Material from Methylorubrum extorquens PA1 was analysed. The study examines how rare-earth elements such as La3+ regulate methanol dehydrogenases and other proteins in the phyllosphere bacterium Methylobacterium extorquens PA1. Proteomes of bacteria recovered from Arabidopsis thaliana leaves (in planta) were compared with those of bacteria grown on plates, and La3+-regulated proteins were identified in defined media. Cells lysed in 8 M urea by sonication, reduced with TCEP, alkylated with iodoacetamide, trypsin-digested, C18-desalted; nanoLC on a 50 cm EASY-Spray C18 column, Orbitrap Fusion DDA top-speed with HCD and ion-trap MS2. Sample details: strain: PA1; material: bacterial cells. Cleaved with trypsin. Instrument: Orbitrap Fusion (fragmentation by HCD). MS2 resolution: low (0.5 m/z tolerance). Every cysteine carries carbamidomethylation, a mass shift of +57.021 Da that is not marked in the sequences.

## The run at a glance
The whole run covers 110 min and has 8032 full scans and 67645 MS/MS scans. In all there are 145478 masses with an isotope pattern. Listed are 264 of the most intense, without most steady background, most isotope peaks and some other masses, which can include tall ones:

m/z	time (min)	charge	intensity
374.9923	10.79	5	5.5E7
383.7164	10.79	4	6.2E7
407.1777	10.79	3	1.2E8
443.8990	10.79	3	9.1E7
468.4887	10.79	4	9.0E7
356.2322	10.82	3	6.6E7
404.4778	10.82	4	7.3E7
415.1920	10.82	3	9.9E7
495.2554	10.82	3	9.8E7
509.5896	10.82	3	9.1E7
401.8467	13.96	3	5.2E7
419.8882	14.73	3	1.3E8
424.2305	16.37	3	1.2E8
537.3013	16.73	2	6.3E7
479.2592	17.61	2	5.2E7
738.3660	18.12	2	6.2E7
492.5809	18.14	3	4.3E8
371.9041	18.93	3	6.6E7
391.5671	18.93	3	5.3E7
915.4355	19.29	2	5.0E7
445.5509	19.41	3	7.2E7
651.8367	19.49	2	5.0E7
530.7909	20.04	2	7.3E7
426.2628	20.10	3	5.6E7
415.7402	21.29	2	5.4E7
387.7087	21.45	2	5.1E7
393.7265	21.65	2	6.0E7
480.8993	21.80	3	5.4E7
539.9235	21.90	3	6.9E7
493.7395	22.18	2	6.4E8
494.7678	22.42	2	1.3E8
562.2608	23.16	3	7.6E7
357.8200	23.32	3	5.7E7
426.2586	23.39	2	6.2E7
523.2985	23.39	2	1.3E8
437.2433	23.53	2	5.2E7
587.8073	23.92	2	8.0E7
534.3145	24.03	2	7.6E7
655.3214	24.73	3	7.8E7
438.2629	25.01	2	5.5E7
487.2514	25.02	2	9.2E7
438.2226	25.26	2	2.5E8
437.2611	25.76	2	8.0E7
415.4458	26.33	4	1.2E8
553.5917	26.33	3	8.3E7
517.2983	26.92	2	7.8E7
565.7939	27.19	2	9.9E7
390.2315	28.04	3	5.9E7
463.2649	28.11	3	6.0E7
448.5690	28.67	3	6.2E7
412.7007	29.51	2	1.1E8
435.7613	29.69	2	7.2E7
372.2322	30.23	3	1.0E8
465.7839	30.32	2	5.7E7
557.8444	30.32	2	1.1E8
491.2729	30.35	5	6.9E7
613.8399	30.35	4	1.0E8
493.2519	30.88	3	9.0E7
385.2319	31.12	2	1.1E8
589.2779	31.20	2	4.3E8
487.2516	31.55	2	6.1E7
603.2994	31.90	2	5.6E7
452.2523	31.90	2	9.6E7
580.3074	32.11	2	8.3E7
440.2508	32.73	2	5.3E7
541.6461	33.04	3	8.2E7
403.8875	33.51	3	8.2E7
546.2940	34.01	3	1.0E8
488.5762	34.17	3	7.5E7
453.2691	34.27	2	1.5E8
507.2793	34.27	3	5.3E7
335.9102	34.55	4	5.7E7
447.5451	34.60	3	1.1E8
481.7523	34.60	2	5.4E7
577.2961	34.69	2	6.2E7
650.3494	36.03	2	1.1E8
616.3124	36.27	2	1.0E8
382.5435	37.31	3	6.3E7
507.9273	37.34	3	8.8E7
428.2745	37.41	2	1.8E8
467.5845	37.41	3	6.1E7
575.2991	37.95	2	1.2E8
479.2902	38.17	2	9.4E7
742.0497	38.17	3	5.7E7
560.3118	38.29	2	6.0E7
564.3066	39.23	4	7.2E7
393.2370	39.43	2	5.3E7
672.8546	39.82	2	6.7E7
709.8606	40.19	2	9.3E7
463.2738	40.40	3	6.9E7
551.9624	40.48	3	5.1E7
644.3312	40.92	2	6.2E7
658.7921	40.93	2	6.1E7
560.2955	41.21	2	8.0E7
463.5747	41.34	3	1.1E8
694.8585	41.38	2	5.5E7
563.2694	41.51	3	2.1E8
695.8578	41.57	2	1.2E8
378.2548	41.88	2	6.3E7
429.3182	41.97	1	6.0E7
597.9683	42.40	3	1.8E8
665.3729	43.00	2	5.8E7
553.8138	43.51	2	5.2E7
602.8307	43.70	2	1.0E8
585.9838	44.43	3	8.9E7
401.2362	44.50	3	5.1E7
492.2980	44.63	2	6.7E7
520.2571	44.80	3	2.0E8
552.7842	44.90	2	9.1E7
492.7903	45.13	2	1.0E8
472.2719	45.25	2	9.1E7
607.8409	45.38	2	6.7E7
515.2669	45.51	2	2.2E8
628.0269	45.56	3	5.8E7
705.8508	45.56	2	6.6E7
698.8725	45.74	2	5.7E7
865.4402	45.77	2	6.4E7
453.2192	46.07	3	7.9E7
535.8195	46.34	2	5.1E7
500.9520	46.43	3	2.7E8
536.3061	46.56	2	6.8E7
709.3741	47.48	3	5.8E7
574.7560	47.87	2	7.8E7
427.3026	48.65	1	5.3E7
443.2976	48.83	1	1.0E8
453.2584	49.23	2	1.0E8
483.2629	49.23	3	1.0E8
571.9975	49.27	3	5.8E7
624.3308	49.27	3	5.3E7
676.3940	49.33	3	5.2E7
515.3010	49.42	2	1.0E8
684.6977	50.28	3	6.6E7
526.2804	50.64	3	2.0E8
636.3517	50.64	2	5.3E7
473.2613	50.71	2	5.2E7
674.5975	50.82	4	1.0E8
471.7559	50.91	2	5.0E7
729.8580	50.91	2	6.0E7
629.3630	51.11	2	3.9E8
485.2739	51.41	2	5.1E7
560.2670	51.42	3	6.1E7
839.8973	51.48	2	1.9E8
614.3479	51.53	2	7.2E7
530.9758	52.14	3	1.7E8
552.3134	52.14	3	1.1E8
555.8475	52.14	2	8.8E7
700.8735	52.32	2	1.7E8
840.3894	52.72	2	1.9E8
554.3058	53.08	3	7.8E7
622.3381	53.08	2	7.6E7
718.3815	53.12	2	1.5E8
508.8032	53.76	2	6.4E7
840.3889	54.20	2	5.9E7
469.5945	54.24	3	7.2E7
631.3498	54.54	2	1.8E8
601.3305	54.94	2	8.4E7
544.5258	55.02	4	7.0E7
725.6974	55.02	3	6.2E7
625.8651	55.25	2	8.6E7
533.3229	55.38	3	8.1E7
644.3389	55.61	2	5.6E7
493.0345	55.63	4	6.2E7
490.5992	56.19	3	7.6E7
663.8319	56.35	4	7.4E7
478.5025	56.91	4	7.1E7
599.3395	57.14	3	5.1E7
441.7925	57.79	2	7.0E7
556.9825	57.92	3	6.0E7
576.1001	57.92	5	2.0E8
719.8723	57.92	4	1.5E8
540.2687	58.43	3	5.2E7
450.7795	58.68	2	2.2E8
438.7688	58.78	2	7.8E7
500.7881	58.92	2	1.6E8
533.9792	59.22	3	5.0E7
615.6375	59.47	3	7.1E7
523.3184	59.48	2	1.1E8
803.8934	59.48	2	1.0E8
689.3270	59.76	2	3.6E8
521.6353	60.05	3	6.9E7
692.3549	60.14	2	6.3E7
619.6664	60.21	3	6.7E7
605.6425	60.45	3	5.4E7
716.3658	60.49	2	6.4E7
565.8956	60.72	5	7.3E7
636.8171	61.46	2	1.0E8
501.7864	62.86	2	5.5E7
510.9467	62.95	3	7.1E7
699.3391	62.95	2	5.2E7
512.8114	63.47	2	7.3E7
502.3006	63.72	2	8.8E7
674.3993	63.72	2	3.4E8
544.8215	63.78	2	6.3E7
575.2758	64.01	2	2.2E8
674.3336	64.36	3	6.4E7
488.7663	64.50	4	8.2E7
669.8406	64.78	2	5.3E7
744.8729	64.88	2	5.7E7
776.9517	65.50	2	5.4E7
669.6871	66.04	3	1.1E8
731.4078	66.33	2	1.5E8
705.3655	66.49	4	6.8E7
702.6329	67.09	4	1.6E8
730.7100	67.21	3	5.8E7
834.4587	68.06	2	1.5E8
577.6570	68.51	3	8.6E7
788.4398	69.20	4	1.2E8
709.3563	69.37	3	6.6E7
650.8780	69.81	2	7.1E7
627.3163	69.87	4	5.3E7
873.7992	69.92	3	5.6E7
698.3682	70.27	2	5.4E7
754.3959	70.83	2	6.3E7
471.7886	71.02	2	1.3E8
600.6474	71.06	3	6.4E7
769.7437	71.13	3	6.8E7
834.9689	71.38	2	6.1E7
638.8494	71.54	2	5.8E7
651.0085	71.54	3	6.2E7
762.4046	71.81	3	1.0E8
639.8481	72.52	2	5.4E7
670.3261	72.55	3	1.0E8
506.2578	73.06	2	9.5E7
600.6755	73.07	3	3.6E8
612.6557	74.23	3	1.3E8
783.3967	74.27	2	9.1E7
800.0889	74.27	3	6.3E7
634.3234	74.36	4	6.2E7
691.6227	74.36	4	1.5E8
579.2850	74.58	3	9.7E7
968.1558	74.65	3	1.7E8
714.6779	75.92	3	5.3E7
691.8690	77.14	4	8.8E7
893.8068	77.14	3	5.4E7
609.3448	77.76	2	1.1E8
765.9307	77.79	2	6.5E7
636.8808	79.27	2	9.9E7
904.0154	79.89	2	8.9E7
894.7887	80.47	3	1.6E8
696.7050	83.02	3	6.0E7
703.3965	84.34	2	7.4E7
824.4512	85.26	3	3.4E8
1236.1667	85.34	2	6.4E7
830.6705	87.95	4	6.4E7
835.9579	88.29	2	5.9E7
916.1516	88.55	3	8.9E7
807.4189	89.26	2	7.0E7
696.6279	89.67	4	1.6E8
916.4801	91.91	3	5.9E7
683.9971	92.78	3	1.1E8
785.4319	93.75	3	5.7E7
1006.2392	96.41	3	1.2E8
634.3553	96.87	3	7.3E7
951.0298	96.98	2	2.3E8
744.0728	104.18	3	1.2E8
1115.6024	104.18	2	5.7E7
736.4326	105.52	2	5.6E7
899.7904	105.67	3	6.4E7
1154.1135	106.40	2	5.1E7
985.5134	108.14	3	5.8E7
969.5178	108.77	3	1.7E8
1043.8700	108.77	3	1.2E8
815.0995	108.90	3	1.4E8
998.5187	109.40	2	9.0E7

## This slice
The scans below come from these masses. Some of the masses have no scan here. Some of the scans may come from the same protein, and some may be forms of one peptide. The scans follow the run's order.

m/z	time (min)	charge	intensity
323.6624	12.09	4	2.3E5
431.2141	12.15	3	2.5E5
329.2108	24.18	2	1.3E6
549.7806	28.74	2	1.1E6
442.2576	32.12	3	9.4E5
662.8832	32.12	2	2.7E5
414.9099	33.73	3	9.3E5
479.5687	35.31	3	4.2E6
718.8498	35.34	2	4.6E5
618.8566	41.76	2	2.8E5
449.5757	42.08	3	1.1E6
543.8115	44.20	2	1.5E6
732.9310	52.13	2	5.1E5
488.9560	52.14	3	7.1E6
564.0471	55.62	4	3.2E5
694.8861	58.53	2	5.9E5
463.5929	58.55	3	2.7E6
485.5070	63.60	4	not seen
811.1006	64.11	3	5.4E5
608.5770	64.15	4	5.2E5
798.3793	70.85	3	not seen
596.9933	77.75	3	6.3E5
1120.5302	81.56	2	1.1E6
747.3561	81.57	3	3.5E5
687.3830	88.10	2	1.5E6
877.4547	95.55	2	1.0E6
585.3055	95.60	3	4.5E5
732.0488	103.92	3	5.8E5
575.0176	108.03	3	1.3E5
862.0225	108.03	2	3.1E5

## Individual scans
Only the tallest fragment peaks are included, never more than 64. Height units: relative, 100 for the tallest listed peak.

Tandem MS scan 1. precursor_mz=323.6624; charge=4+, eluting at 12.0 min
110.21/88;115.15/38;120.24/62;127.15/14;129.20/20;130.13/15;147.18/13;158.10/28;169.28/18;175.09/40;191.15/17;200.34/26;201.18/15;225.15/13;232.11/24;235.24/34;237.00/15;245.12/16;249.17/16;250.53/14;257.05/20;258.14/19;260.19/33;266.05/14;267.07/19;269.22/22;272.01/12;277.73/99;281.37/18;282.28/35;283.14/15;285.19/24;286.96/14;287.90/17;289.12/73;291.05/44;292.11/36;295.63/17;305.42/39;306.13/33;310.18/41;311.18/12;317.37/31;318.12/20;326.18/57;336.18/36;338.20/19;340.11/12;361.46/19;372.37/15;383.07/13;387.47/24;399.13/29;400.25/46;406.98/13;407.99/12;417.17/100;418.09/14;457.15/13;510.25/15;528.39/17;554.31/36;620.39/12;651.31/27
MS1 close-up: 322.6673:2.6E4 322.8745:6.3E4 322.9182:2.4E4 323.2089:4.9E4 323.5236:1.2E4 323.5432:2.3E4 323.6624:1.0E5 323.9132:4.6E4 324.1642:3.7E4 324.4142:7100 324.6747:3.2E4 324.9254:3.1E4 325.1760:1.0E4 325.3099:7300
First choice: IGDHFAPHQGGR
Certainty: 99%
From: Beta-ribofuranosylaminobenzene 5'-phosphate synthase family (TK0001_4146, A0A2N9ATW8, Methylorubrum extorquens)
Peak annotations:
ion	m/z
y1 +R	175.09
y2 +G	232.11
y3 +G	289.12
y4 +Q	417.17
y5 +H	554.31
y5++	277.73
y6 +P	651.31
y6++	326.18
y9+++ +HFA	336.18
y1-NH3	158.10
imm. H	110.21
imm. F	120.24
y4 isotope	418.09

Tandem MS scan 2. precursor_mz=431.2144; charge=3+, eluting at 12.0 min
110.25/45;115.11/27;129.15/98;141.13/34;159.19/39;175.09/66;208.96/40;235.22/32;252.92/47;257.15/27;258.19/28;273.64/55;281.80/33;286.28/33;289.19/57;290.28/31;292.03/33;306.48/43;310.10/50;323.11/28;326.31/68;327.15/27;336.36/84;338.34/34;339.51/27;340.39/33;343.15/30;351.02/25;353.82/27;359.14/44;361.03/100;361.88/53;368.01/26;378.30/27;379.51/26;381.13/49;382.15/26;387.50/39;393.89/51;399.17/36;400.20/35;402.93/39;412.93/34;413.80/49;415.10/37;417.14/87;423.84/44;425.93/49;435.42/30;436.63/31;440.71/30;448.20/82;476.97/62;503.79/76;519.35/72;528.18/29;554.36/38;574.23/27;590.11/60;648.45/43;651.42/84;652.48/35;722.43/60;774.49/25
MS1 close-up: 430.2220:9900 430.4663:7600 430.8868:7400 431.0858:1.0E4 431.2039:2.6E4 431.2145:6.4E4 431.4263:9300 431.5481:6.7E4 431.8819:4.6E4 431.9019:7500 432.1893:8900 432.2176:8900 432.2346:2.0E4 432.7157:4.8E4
The same neutral mass as scan 1, at another charge and at about the same time. Shared peaks include that scan's y1, y3, y4, y5, y6 and y6++.
First choice: IGDHFAPHQGGR
Certainty: 99%
From: Beta-ribofuranosylaminobenzene 5'-phosphate synthase family (TK0001_4146, A0A2N9ATW8, Methylorubrum extorquens)
Peak annotations:
ion	m/z
y1 +R	175.09
y3 +GG	289.19
y4 +Q	417.14
y5 +H	554.36
y6 +P	651.42
y6++	326.31
y7 +A	722.43
y8++ +F	435.42
y9++ +H	503.79
y11++ +GD	590.11
a3	258.19
imm. H	110.25
y6 isotope	652.48

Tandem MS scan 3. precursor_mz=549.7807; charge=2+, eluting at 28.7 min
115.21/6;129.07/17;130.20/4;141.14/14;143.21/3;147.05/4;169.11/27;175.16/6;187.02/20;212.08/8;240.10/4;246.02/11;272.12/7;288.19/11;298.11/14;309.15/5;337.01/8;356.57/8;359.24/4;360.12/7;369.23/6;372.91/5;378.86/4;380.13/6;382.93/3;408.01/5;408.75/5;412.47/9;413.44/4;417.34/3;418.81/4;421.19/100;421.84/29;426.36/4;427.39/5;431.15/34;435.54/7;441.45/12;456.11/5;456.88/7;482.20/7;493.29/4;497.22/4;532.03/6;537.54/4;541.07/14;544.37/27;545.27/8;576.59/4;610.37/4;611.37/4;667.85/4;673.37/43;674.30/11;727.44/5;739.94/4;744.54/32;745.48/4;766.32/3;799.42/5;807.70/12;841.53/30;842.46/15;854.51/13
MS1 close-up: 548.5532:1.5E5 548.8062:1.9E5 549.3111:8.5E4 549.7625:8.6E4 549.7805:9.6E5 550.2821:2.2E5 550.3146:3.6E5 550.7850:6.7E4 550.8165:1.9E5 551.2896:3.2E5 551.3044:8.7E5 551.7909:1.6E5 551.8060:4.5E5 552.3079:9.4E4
First choice: EGAPAELANAR
Certainty: 99%
From: Isoleucine--tRNA ligase (ileS, B7L2F7, Methylorubrum extorquens)
Peak annotations:
ion	m/z
y1 +R	175.16
y2 +A	246.02
y3 +N	360.12
y4 +A	431.15
y5 +L	544.37
y6 +E	673.37
y7 +A	744.54
y8 +P	841.53
y8++	421.19
b2 +EG	187.02
b5 +APA	426.36
y7-NH3	727.44
y8-H2O++	412.47
b2-H2O	169.11
b3-H2O	240.10
b4-H2O or y6++	337.01
p-H2O++	541.07
y5 isotope	545.27
y6 isotope	674.30
y7 isotope	745.48
y8 isotope	842.46

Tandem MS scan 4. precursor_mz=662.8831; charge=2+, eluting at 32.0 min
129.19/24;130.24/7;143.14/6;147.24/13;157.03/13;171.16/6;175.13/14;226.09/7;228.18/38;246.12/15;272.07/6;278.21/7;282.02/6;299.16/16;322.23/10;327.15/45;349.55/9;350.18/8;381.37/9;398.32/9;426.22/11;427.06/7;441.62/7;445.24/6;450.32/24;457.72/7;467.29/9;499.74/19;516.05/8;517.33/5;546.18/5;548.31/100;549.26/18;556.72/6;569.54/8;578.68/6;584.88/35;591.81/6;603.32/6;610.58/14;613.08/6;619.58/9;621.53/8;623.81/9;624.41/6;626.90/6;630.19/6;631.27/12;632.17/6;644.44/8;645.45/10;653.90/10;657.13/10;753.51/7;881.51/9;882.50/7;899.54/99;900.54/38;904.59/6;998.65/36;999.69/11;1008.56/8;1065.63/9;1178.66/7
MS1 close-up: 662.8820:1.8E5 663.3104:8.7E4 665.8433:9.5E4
First choice: GVAVVPERAEGIK
Certainty: 99%
From: Isoleucine--tRNA ligase (ileS, B7L2F7, Methylorubrum extorquens)
Peak annotations:
ion	m/z
y1 +K	147.24
y5	517.33
y8 +PER	899.54
y8++	450.32
y9 +V	998.65
y9++	499.74
y11++ +AV	584.88
b2 +GV	157.03
b3 +A	228.18
b4 +V	327.15
b5 +V	426.22
b10	1008.56
b11 +G	1065.63
b12 +I	1178.66
y8-H2O	881.51
a5	398.32
a7	624.41
a2 or y1-H2O	129.19
a4 or y3-H2O	299.16
p-H2O++	653.90
y8 isotope	900.54
y9 isotope	999.69

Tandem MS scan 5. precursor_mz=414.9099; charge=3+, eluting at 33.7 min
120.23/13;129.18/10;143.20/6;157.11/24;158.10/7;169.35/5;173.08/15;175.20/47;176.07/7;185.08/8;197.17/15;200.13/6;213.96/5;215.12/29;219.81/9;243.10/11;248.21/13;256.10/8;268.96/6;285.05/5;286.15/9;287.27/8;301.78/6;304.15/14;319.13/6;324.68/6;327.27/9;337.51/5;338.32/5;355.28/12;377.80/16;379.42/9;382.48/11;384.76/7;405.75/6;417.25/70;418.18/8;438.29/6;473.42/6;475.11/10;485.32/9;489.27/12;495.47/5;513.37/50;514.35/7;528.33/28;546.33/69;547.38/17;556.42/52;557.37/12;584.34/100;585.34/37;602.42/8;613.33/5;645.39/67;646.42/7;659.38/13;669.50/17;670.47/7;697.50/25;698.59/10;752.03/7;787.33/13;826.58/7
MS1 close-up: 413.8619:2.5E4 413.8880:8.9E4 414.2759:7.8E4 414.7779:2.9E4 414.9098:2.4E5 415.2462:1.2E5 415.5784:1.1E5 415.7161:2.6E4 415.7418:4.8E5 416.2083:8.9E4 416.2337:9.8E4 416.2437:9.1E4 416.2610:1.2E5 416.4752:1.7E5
First choice: RVVTGALEIER
Certainty: 99%
From: Isoleucine--tRNA ligase (ileS, B7L2F7, Methylorubrum extorquens)
Peak annotations:
ion	m/z
y1 +R	175.20
y2 +E	304.15
y3 +I	417.25
y4 +E	546.33
y5 +L	659.38
y7 +GA	787.33
b2 +RV	256.10
b3 +V	355.28
b5 +TG	513.37
b6 +A	584.34
b7 +L	697.50
b8 +E	826.58
y1-H2O	157.11
y2-H2O	286.15
y4-H2O	528.33
b3-NH3	338.32
b4-H2O	438.29
b5-H2O++	248.21
a1	129.18
a3	327.27
y9-H2O++ or a5	485.32
y3 isotope	418.18
b5 isotope	514.35
y4 isotope	547.38
b6 isotope	585.34
b7 isotope	698.59

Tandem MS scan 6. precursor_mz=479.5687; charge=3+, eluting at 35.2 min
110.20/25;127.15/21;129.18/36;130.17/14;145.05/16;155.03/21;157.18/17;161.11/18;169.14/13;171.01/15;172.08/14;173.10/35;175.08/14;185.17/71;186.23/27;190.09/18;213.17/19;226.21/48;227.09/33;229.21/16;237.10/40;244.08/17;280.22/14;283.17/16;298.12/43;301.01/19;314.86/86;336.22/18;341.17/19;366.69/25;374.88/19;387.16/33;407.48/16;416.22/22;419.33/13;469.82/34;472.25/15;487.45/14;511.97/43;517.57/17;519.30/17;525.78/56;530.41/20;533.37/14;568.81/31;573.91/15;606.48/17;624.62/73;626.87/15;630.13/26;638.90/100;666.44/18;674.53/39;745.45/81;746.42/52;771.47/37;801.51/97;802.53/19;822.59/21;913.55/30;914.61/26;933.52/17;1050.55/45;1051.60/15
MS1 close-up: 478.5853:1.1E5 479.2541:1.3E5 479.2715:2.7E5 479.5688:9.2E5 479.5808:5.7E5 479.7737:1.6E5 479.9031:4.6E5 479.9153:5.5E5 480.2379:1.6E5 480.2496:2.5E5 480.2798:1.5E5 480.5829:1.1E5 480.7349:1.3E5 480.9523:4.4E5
First choice: ALREWDAAHPEAA
Certainty: 99%
From: Isoleucine--tRNA ligase (ileS, B7L2F7, Methylorubrum extorquens)
Peak annotations:
ion	m/z
y2 +AA	161.11
y4 +PE	387.16
y6++ +AH	298.12
y7 +A	666.44
y11++	626.87
b2 +AL	185.17
b3 +R	341.17
b6 +EWD	771.47
b8 +AA	913.55
b9 +H	1050.55
b9++	525.78
b11++ +PE	638.90
b12++ +A	674.53
a2	157.18
imm. H	110.20
b9 isotope	1051.60

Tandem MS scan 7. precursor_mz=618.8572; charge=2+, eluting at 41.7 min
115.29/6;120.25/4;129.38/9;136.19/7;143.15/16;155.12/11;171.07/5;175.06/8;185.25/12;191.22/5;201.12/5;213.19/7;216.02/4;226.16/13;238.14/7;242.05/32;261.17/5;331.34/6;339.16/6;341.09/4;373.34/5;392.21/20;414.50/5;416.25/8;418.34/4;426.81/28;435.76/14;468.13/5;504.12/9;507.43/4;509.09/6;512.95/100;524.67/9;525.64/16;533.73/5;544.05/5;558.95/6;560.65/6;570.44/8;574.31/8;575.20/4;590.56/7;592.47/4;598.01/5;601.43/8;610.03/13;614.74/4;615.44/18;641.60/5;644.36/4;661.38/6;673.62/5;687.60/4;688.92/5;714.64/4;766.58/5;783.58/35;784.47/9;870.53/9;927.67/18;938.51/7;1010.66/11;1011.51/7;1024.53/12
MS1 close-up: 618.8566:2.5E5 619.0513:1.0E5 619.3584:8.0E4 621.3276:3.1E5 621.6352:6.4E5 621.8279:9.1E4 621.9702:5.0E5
First choice: VLPGSPAAQAGLR
Certainty: 99%
From: Trypsin-like peptidase domain-containing protein (KEC54_27350, A0AAX3WHE2, Methylorubrum extorquens)
Peak annotations:
ion	m/z
y1 +R	175.06
y4 +AGL	416.25
y6 +AQ	615.44
y8 +PA	783.58
y8++	392.21
y9 +S	870.53
y9++	435.76
y10 +G	927.67
y11 +P	1024.53
y11++	512.95
b2 +VL	213.19
y9-H2O++	426.81
a2	185.25
a4	339.16
p-H2O++	610.03
y8 isotope	784.47

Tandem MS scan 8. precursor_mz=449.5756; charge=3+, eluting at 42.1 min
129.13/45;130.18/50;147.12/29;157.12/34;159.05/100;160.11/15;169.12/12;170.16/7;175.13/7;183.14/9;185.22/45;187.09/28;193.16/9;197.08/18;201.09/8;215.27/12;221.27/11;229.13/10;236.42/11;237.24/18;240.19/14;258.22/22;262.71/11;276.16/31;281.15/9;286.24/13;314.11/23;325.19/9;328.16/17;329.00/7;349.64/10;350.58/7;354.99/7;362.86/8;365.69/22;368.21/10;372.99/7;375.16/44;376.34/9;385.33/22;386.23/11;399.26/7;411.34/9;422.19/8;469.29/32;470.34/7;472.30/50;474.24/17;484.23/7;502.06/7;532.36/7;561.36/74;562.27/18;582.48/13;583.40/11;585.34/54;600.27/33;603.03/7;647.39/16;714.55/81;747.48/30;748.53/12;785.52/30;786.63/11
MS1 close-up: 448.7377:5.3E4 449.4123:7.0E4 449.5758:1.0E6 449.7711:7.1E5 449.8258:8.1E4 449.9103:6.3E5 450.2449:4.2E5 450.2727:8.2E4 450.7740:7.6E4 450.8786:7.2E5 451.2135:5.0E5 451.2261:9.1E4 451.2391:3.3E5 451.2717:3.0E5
First choice: GSKPVMWSVVEK
Certainty: 99%
From: Isoleucine--tRNA ligase (ileS, B7L2F7, Methylorubrum extorquens)
Peak annotations:
ion	m/z
y1 +K	147.12
y2 +E	276.16
y3 +V	375.16
y4 +V	474.24
y5 +S	561.36
y5++	281.15
y6 +W	747.48
b5	469.29
b6 +M	600.27
y1-H2O	129.13
imm. W	159.05
y3 isotope	376.34
b5 isotope	470.34
y5 isotope	562.27
y6 isotope	748.53

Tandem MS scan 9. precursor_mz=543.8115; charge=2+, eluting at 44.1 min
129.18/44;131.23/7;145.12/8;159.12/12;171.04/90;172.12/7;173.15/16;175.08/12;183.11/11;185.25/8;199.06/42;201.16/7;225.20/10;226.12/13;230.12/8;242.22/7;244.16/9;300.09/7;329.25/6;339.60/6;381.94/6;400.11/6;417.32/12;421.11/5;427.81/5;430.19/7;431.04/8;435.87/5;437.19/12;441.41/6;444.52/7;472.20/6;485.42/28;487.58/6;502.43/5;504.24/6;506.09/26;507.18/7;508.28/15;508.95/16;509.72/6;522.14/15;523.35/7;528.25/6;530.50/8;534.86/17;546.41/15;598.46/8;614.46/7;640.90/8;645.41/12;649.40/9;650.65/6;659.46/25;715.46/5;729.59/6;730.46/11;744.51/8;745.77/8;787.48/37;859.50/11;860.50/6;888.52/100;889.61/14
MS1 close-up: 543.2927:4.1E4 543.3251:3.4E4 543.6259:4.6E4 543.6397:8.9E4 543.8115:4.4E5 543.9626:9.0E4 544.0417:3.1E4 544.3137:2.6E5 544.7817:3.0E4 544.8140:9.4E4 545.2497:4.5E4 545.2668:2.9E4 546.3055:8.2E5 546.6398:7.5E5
Relative to scan 5, this peptide measures about 156.10 Da lighter. The peaks in common include that scan's y1, y3, y4, y5 and y7. Shifted by that mass: that scan's b3 to 199.06 (b2 here).
First choice: VVTGALEIER
Certainty: 99%
From: Isoleucine--tRNA ligase (ileS, B7L2F7, Methylorubrum extorquens)
Peak annotations:
ion	m/z
y1 +R	175.08
y3 +IE	417.32
y4 +E	546.41
y5 +L	659.46
y6 +A	730.46
y7 +G	787.48
y8 +T	888.52
b2 +VV	199.06
b3 +T	300.09
y4-H2O	528.25
y9-H2O++	485.42
a2	171.04
a4	329.25
p-H2O++	534.86
y8 isotope	889.61

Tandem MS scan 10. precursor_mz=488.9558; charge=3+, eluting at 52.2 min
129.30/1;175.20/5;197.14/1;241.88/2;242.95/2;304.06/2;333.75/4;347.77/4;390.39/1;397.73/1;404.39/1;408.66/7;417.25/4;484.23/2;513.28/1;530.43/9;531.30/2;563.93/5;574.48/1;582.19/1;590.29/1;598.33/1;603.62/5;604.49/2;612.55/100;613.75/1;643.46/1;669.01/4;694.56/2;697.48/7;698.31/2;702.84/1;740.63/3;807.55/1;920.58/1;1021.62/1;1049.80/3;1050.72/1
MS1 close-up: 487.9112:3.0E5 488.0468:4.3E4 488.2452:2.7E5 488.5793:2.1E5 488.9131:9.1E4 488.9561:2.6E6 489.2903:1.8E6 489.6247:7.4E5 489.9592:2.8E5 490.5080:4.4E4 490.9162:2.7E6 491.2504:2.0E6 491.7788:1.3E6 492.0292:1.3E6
First choice: AGLPTREPLLLER
Certainty: 99%
From: Isoleucine--tRNA ligase (ileS, B7L2F7, Methylorubrum extorquens)
Peak annotations:
ion	m/z
y1 +R	175.20
y3 +LE	417.25
y4 +L	530.43
y6 +PL	740.63
y9++ +TRE	563.93
y10++ +P	612.55
y10+++	408.66
y11++ +L	669.01
y12++ +G	697.48
y10-H2O++	603.62
y4 isotope	531.30

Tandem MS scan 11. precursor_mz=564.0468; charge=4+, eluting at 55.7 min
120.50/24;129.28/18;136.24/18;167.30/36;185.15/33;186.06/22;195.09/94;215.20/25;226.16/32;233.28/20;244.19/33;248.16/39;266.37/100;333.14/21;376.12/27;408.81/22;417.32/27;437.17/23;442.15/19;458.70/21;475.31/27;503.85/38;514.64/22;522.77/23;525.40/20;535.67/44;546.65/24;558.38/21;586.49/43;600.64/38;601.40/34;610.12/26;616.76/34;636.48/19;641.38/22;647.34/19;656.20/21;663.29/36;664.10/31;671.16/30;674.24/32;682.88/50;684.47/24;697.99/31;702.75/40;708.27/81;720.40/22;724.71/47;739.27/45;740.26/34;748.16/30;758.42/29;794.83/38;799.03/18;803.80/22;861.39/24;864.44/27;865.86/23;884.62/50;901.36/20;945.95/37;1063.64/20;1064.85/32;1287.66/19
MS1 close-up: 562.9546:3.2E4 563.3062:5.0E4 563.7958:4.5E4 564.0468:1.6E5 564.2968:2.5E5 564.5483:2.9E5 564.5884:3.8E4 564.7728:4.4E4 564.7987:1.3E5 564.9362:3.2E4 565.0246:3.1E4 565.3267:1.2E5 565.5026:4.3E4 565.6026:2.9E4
First choice: GHAPYDVVLTHGFVLDAKGEK
Certainty: 99%
From: Isoleucine--tRNA ligase (ileS, B7L2F7, Methylorubrum extorquens)
Peak annotations:
ion	m/z
y3 +GEK	333.14
y6 +DAK	647.34
y9++ +FVL	503.85
y10 +G	1063.64
y11++ +H	600.64
y13++ +LT	708.27
y16++ +DVV	864.44
y17++ +Y	945.95
b2 +GH	195.09
b13++	697.99
b15++ +VL	803.80
b16++ +D	861.39
y3++ or a2	167.30
b6 or b18+++	641.38
imm. Y	136.24

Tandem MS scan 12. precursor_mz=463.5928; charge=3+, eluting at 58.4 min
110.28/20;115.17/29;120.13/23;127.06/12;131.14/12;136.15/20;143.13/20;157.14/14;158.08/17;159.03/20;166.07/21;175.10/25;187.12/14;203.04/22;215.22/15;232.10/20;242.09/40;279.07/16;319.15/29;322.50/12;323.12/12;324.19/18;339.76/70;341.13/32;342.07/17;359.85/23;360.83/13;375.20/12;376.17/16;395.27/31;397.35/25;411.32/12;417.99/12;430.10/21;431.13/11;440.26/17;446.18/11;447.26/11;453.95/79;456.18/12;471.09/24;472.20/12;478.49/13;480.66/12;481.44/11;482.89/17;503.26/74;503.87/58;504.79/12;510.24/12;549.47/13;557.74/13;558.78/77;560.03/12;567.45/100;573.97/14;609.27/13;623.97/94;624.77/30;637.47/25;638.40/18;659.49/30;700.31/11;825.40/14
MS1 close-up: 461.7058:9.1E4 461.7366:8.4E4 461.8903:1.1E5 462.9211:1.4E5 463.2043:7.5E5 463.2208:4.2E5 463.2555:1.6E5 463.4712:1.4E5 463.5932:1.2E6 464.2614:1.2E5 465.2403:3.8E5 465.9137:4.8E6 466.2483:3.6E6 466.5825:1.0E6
First choice: AALQVIDEAFRR
Certainty: 99%
From: Isoleucine--tRNA ligase (ileS, B7L2F7, Methylorubrum extorquens)
Peak annotations:
ion	m/z
y1 +R	175.10
y4 +AFR	549.47
y5++ +E	339.76
y6++ +D	397.35
y7++ +I	453.95
y8++ +V	503.26
y9++ +Q	567.45
y10++ +L	623.97
y11++ +A	659.49
b2 +AA	143.13
b9++	456.18
a2	115.17
imm. F	120.13

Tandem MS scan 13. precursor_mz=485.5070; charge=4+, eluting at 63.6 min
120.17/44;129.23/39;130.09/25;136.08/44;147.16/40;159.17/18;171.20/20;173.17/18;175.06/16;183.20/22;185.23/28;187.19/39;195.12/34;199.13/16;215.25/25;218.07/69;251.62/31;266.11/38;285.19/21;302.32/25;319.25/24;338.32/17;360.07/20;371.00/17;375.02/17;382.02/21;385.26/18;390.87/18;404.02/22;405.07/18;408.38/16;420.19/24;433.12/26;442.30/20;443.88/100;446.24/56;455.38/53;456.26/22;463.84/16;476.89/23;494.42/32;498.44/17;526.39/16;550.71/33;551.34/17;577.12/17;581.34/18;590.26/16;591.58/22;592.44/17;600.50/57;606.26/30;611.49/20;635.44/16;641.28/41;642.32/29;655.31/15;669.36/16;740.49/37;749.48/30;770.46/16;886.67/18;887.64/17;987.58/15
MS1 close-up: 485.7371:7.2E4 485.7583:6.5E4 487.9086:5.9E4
Compared with scan 11, the neutral mass is about 314.16 Da lighter. Shared peaks include that scan's b2. Moved by the same mass, divided by the ion's charge: that scan's y10 to 749.48 (y7 here), y11++ to 443.88 (y8++ here), y13++ to 550.71 (y10++ here).
First choice: GHAPYDVVLTHGFVLDAK
Certainty: 99%
From: Isoleucine--tRNA ligase (ileS, B7L2F7, Methylorubrum extorquens)
Peak annotations:
ion	m/z
y1 +K	147.16
y2 +A	218.07
y4 +LD	446.24
y7 +GFV	749.48
y8++ +H	443.88
y9 +T	987.58
y9++	494.42
y10++ +L	550.71
y11++ +V	600.50
b2 +GH	195.12
b3 +A	266.11
b6 +PYD	641.28
b7 +V	740.49
b8++ +V	420.19
b9++ +L	476.89
b5 or y14+++	526.39
imm. F	120.17
imm. Y	136.08

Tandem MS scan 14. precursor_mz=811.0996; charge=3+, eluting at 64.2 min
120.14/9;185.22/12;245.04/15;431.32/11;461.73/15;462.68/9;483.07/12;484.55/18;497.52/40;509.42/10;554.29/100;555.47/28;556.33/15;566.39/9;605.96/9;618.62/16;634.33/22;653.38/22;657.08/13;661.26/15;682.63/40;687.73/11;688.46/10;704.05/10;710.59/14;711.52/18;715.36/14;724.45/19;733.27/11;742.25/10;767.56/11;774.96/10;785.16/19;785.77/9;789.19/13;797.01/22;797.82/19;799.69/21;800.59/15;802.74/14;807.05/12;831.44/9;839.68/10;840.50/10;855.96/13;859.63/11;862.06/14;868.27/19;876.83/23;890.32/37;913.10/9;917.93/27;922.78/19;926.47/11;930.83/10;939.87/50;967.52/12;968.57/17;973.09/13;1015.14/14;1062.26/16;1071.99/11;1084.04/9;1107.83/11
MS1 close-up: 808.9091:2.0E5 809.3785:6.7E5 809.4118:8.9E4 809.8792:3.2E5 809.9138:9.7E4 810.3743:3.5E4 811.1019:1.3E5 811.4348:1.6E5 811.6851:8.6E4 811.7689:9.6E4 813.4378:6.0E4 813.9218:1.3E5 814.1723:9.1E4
First choice: TLRETALHAIEQTQWVPPQGR
Certainty: 90%
From: Isoleucine--tRNA ligase (ileS, B7L2F7, Methylorubrum extorquens)
Peak annotations:
ion	m/z
y5	554.29
y6 +V	653.38
y8 +QW	967.52
b8++	461.73
b9++ +A	497.52
b11++ +IE	618.62
b12++ +Q	682.63
b13++ +T	733.27
b14++ +Q	797.01
b15++ +W	890.32
b16++ +V	939.87
y5 isotope	555.47

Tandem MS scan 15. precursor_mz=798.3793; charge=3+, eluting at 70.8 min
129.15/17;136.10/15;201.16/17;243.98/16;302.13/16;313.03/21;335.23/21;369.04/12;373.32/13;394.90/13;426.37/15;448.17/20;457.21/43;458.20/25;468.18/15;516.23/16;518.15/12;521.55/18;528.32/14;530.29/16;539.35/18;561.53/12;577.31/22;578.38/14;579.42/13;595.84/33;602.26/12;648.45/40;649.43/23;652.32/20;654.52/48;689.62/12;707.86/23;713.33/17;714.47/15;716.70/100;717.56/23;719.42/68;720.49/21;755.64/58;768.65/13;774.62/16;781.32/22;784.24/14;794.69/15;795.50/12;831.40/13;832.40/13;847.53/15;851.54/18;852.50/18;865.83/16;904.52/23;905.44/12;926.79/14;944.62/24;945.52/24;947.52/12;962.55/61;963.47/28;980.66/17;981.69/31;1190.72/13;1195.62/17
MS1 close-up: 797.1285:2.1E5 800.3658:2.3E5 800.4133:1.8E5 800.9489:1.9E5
First choice: ETEAFRDLPPFDAGQAAEICR
Certainty: 99%
From: Beta-ribofuranosylaminobenzene 5'-phosphate synthase family (TK0001_4146, A0A2N9ATW8, Methylorubrum extorquens)
Peak annotations:
ion	m/z
y2 +CR	335.23
y3 +I	448.17
y4 +E	577.31
y5 +A	648.45
y6 +A	719.42
y7 +Q	847.53
y8 +G	904.52
y13++	716.70
y20+++	755.64
b8	962.55
b9++ +P	530.29
b11++ +PF	652.32
b7-H2O	831.40
b8-NH3	945.52
y6 isotope	720.49
y8 isotope	905.44
b8 isotope	963.47

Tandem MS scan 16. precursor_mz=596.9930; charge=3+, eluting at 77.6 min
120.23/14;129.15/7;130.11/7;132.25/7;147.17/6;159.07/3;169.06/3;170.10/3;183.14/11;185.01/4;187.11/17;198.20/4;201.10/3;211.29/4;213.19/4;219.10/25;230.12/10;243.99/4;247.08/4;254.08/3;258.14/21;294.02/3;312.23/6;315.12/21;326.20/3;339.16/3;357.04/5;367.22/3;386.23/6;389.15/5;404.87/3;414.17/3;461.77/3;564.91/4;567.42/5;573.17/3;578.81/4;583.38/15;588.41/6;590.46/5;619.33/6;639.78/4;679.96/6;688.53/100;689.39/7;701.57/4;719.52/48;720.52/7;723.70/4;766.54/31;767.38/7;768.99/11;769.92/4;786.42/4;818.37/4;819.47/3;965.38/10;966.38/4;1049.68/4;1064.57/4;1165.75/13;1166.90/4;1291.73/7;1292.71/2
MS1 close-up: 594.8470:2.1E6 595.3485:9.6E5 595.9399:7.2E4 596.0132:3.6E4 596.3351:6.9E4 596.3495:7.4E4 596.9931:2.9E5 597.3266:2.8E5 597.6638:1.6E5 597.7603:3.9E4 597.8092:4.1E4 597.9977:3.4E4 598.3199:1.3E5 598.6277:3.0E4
First choice: AWGVPITVFVERETGK
Certainty: 99%
From: Isoleucine--tRNA ligase (ileS, B7L2F7, Methylorubrum extorquens)
Peak annotations:
ion	m/z
y1 +K	147.17
y5	590.46
y6 +E	719.52
y7 +V	818.37
y8 +F	965.38
y9 +V	1064.57
y10 +T	1165.75
y10++	583.38
y12++ +PI	688.53
y14++ +GV	766.54
b2 +AW	258.14
b3 +G	315.12
b4 +V	414.17
y1-H2O	129.15
y2-NH3	187.11
a2	230.12
imm. F	120.23
imm. W	159.07
y6 isotope	720.52
y8 isotope	966.38
y10 isotope	1166.90

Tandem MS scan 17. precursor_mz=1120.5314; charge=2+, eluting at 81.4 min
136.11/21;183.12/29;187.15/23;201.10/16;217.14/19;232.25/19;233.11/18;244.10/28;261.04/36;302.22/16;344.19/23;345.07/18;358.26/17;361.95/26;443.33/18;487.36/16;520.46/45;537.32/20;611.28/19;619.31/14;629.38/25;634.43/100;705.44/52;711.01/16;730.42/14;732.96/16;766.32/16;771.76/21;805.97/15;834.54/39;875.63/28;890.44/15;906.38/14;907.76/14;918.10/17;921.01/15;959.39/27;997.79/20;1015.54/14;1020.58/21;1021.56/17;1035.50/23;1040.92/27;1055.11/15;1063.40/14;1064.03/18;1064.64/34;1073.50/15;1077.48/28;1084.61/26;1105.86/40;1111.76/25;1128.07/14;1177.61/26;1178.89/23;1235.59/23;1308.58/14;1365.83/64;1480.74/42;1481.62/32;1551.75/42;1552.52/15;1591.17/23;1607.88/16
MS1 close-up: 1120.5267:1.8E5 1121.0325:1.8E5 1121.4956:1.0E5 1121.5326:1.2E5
First choice: IPYTVDADGMLTEEAPGFTGR
Certainty: 99%
From: Isoleucine--tRNA ligase (ileS, B7L2F7, Methylorubrum extorquens)
Peak annotations:
ion	m/z
y2 +GR	232.25
y5 +GFT	537.32
y6 +P	634.43
y7 +A	705.44
y8 +E	834.54
y10 +TE	1064.64
y11 +L	1177.61
y12 +M	1308.58
y13 +G	1365.83
y14 +D	1480.74
y15 +A	1551.75
y19++	1015.54
y20++ +P	1064.03
b8	875.63
a2	183.12
p-H2O++	1111.76
imm. Y	136.11
y14 isotope	1481.62

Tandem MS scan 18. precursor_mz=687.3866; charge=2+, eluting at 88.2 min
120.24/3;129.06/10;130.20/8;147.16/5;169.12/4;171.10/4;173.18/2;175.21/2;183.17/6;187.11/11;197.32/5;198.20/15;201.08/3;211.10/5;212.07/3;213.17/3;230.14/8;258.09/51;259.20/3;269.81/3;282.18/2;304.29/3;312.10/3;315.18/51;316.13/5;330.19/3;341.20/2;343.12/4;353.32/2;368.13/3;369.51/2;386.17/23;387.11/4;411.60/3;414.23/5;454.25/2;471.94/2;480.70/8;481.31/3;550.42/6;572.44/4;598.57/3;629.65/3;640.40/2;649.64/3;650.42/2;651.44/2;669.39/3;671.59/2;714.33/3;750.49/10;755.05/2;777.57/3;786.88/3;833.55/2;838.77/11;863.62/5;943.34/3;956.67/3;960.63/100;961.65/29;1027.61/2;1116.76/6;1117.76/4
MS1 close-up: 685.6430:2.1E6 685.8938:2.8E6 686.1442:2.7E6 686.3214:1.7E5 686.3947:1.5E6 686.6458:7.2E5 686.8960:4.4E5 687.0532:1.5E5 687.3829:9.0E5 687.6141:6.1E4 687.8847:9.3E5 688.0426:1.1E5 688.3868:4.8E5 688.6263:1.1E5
Compared with scan 16, this peptide measures about 415.20 Da lighter. Shared peaks include that scan's b2, b3 and b4. Moved by the same mass, divided by the ion's charge: scan 16's y5 to 175.21 (y1 here), y6 to 304.29 (y2 here), y8 to 550.42 (y4 here), y10 to 750.49 (y6 here), y12++ to 480.70 (y8++ here).
First choice: AWGVPITVFVER
Certainty: 90%
From: Isoleucine--tRNA ligase (ileS, B7L2F7, Methylorubrum extorquens)
Peak annotations:
ion	m/z
y1 +R	175.21
y2 +E	304.29
y4 +FV	550.42
y6 +TV	750.49
y7 +I	863.62
y8 +P	960.63
y8++	480.70
y10 +GV	1116.76
b2 +AW	258.09
b3 +G	315.18
b4 +V	414.23
a2	230.14
a4 or y3-NH3	386.17
imm. F	120.24
y8 isotope	961.65
y10 isotope	1117.76

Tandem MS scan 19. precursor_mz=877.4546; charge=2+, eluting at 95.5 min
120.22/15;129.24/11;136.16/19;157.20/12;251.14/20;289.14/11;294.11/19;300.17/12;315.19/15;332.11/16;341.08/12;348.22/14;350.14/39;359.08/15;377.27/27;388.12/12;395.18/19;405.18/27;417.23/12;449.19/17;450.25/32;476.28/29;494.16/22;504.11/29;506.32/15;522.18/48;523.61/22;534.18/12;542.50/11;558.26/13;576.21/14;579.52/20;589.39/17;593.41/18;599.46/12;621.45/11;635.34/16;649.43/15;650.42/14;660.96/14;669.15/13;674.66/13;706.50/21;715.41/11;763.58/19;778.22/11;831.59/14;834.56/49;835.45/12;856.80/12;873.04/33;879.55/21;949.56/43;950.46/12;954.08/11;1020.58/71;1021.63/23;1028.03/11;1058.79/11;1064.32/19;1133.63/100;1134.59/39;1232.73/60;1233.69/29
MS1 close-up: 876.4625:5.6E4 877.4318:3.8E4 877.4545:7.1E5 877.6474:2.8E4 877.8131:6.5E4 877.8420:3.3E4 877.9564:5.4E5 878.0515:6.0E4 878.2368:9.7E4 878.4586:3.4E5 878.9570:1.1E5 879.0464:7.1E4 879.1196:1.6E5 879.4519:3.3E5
First choice: VGDSYVLADALAEGVFK
Certainty: 99%
From: Isoleucine--tRNA ligase (ileS, B7L2F7, Methylorubrum extorquens)
Peak annotations:
ion	m/z
y2 +FK	294.11
y4 +GV	450.25
y5 +E	579.52
y7 +LA	763.58
y8 +A	834.56
y9 +D	949.56
y10 +A	1020.58
y11 +L	1133.63
y12 +V	1232.73
b2 +VG	157.20
b4 +DS	359.08
b5 +Y	522.18
b6 +V	621.45
b4-H2O	341.08
b5-H2O	504.11
a5	494.16
a6	593.41
a7	706.50
a2 or y1-H2O	129.24
imm. F	120.22
imm. Y	136.16
y8 isotope	835.45
y9 isotope	950.46
y10 isotope	1021.63
y11 isotope	1134.59
y12 isotope	1233.69

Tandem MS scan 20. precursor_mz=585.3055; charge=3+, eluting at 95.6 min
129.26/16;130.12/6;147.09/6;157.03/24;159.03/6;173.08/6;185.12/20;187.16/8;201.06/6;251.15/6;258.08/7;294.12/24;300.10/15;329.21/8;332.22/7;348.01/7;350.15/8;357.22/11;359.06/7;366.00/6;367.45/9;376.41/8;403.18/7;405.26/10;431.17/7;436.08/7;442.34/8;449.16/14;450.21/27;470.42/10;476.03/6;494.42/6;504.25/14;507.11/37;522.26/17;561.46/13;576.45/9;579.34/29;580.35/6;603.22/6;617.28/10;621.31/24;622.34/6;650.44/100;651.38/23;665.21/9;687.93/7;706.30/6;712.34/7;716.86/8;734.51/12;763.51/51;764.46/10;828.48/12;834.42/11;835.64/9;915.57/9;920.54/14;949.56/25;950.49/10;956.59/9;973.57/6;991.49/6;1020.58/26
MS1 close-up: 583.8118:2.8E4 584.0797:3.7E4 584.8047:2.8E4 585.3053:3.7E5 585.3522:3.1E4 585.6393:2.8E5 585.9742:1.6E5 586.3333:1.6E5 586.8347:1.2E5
Same neutral mass as scan 19, in a different charge state and at about the same time. The peaks in common include scan 19's b6, y2, y4, y5, y7, y8, y9 and y10.
First choice: VGDSYVLADALAEGVFK
Certainty: 99%
From: Isoleucine--tRNA ligase (ileS, B7L2F7, Methylorubrum extorquens)
Peak annotations:
ion	m/z
y1 +K	147.09
y2 +F	294.12
y4 +GV	450.21
y5 +E	579.34
y6 +A	650.44
y7 +L	763.51
y8 +A	834.42
y9 +D	949.56
y10 +A	1020.58
y12++ +VL	617.28
b2 +VG	157.03
b4 +DS	359.06
b5 +Y	522.26
b6 +V	621.31
b7 +L	734.51
b8++ +A	403.18
b9 +D	920.54
b10 +A	991.49
b5-H2O	504.25
b10-H2O	973.57
y5 isotope	580.35
b6 isotope	622.34
y6 isotope	651.38
y7 isotope	764.46
y9 isotope	950.49

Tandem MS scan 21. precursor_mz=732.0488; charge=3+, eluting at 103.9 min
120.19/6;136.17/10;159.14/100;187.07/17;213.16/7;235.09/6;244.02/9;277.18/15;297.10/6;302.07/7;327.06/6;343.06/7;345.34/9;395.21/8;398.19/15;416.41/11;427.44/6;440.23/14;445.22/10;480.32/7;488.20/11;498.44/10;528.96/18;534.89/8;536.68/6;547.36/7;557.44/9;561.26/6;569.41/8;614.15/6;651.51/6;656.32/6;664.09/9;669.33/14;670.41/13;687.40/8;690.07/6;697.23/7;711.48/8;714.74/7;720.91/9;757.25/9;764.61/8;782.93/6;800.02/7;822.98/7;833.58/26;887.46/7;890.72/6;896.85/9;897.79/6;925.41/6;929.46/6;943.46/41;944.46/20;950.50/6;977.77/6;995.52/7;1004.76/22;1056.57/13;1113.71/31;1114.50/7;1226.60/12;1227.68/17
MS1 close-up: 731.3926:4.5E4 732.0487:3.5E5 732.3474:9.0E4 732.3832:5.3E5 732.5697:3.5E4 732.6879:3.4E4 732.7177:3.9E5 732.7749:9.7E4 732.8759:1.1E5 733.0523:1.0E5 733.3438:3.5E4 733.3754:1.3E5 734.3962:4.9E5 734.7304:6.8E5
First choice: SVGTAIYYLLGLGETSAWHR
Certainty: 99%
From: Cupin domain-containing protein (KEC54_26045, A0AAX3WG62, Methylorubrum extorquens)
Peak annotations:
ion	m/z
y3 +WHR	498.44
y4 +A	569.41
y5 +S	656.32
y6 +T	757.25
y8 +GE	943.46
y9 +L	1056.57
y9++	528.96
y10 +G	1113.71
y10++	557.44
y11 +L	1226.60
y11++	614.15
y14++ +YYL	833.58
y18++	1004.76
b2 +SV	187.07
b3 +G	244.02
b4 +T	345.34
b5 +A	416.41
y3-H2O	480.32
y18-H2O++	995.52
b5-H2O	398.19
b9-H2O	950.50
imm. Y	136.17
imm. W	159.14
y8 isotope	944.46

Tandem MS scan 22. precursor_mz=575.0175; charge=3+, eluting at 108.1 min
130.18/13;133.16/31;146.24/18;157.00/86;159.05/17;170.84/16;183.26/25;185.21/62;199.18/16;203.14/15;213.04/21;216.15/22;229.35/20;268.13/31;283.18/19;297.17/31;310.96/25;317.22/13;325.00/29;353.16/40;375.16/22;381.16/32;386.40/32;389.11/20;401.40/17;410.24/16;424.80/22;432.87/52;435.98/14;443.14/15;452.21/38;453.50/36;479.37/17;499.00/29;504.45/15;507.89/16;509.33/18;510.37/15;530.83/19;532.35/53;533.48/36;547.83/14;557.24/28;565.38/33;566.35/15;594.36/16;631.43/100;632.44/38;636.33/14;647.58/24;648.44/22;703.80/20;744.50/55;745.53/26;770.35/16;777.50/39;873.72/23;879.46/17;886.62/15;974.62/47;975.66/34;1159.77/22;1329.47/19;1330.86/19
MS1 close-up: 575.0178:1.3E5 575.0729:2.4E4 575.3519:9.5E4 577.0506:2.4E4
First choice: AIPLGLALTELVTNAVK
Certainty: 99%
From: Blue-light-activated histidine kinase (KEC54_19435, A0AAX3WDT0, Methylorubrum extorquens)
Peak annotations:
ion	m/z
y3 +AVK	317.22
y4++ +N	216.15
y5 +T	532.35
y6 +V	631.43
y7 +L	744.50
y9 +TE	974.62
y15++	770.35
b2 +AI	185.21
b5 +PLG	452.21
b6 +L	565.38
b8++ +AL	375.16
y1-NH3	130.18
y12++ or b7	636.33
b6 isotope	566.35
y6 isotope	632.44
y7 isotope	745.53
y9 isotope	975.66

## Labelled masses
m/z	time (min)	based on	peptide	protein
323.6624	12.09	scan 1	IGDHFAPHQGGR	Beta-ribofuranosylaminobenzene 5'-phosphate synthase family (A0A2N9ATW8)
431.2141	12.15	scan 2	IGDHFAPHQGGR	Beta-ribofuranosylaminobenzene 5'-phosphate synthase family (A0A2N9ATW8)
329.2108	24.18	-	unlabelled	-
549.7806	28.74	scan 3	EGAPAELANAR	ileS
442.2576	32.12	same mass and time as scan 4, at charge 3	GVAVVPERAEGIK	ileS
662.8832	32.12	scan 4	GVAVVPERAEGIK	ileS
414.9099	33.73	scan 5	RVVTGALEIER	ileS
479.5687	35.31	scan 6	ALREWDAAHPEAA	ileS
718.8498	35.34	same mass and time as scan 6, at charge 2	ALREWDAAHPEAA	ileS
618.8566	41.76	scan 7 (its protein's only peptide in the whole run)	VLPGSPAAQAGLR	Trypsin-like peptidase domain-containing protein (A0AAX3WHE2) (rests on one peptide)
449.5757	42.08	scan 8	GSKPVMWSVVEK	ileS
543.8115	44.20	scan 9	VVTGALEIER	ileS
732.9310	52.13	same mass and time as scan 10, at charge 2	AGLPTREPLLLER	ileS
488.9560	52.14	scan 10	AGLPTREPLLLER	ileS
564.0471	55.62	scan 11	GHAPYDVVLTHGFVLDAKGEK	ileS
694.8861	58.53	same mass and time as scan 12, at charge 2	AALQVIDEAFRR	ileS
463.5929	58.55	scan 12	AALQVIDEAFRR	ileS
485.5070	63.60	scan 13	GHAPYDVVLTHGFVLDAK	ileS
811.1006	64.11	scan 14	TLRETALHAIEQTQWVPPQGR	ileS
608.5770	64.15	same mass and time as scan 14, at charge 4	TLRETALHAIEQTQWVPPQGR	ileS
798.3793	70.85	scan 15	ETEAFRDLPPFDAGQAAEICR	Beta-ribofuranosylaminobenzene 5'-phosphate synthase family (A0A2N9ATW8)
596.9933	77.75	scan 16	AWGVPITVFVERETGK	ileS
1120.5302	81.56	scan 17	IPYTVDADGMLTEEAPGFTGR	ileS
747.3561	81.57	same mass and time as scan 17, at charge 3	IPYTVDADGMLTEEAPGFTGR	ileS
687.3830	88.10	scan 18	AWGVPITVFVER	ileS
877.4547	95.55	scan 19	VGDSYVLADALAEGVFK	ileS
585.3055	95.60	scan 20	VGDSYVLADALAEGVFK	ileS
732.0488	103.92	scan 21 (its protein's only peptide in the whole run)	SVGTAIYYLLGLGETSAWHR	Cupin domain-containing protein (A0AAX3WG62) (rests on one peptide)
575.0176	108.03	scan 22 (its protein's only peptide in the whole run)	AIPLGLALTELVTNAVK	Blue-light-activated histidine kinase (A0AAX3WDT0) (rests on one peptide)
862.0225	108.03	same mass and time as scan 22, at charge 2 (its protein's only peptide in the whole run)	AIPLGLALTELVTNAVK	Blue-light-activated histidine kinase (A0AAX3WDT0) (rests on one peptide)

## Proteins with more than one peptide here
- Scans 1, 2 and 15: 2 peptides of Beta-ribofuranosylaminobenzene 5'-phosphate synthase family (TK0001_4146, A0A2N9ATW8, Methylorubrum extorquens). These scans cover residues 313-333 and 362-373 of its 443 residues.
- Scans 3, 4, 5, 6, 8, 9, 10, 11, 12, 13, 14, 16, 17, 18, 19 and 20: 15 peptides of Isoleucine--tRNA ligase (ileS, B7L2F7, Methylorubrum extorquens). These scans cover residues 30-42, 195-206, 232-242, 283-299, 384-404, 473-493, 513-528, 639-659, 803-814, 871-881, 940-952 and 979-991 of its 991 residues.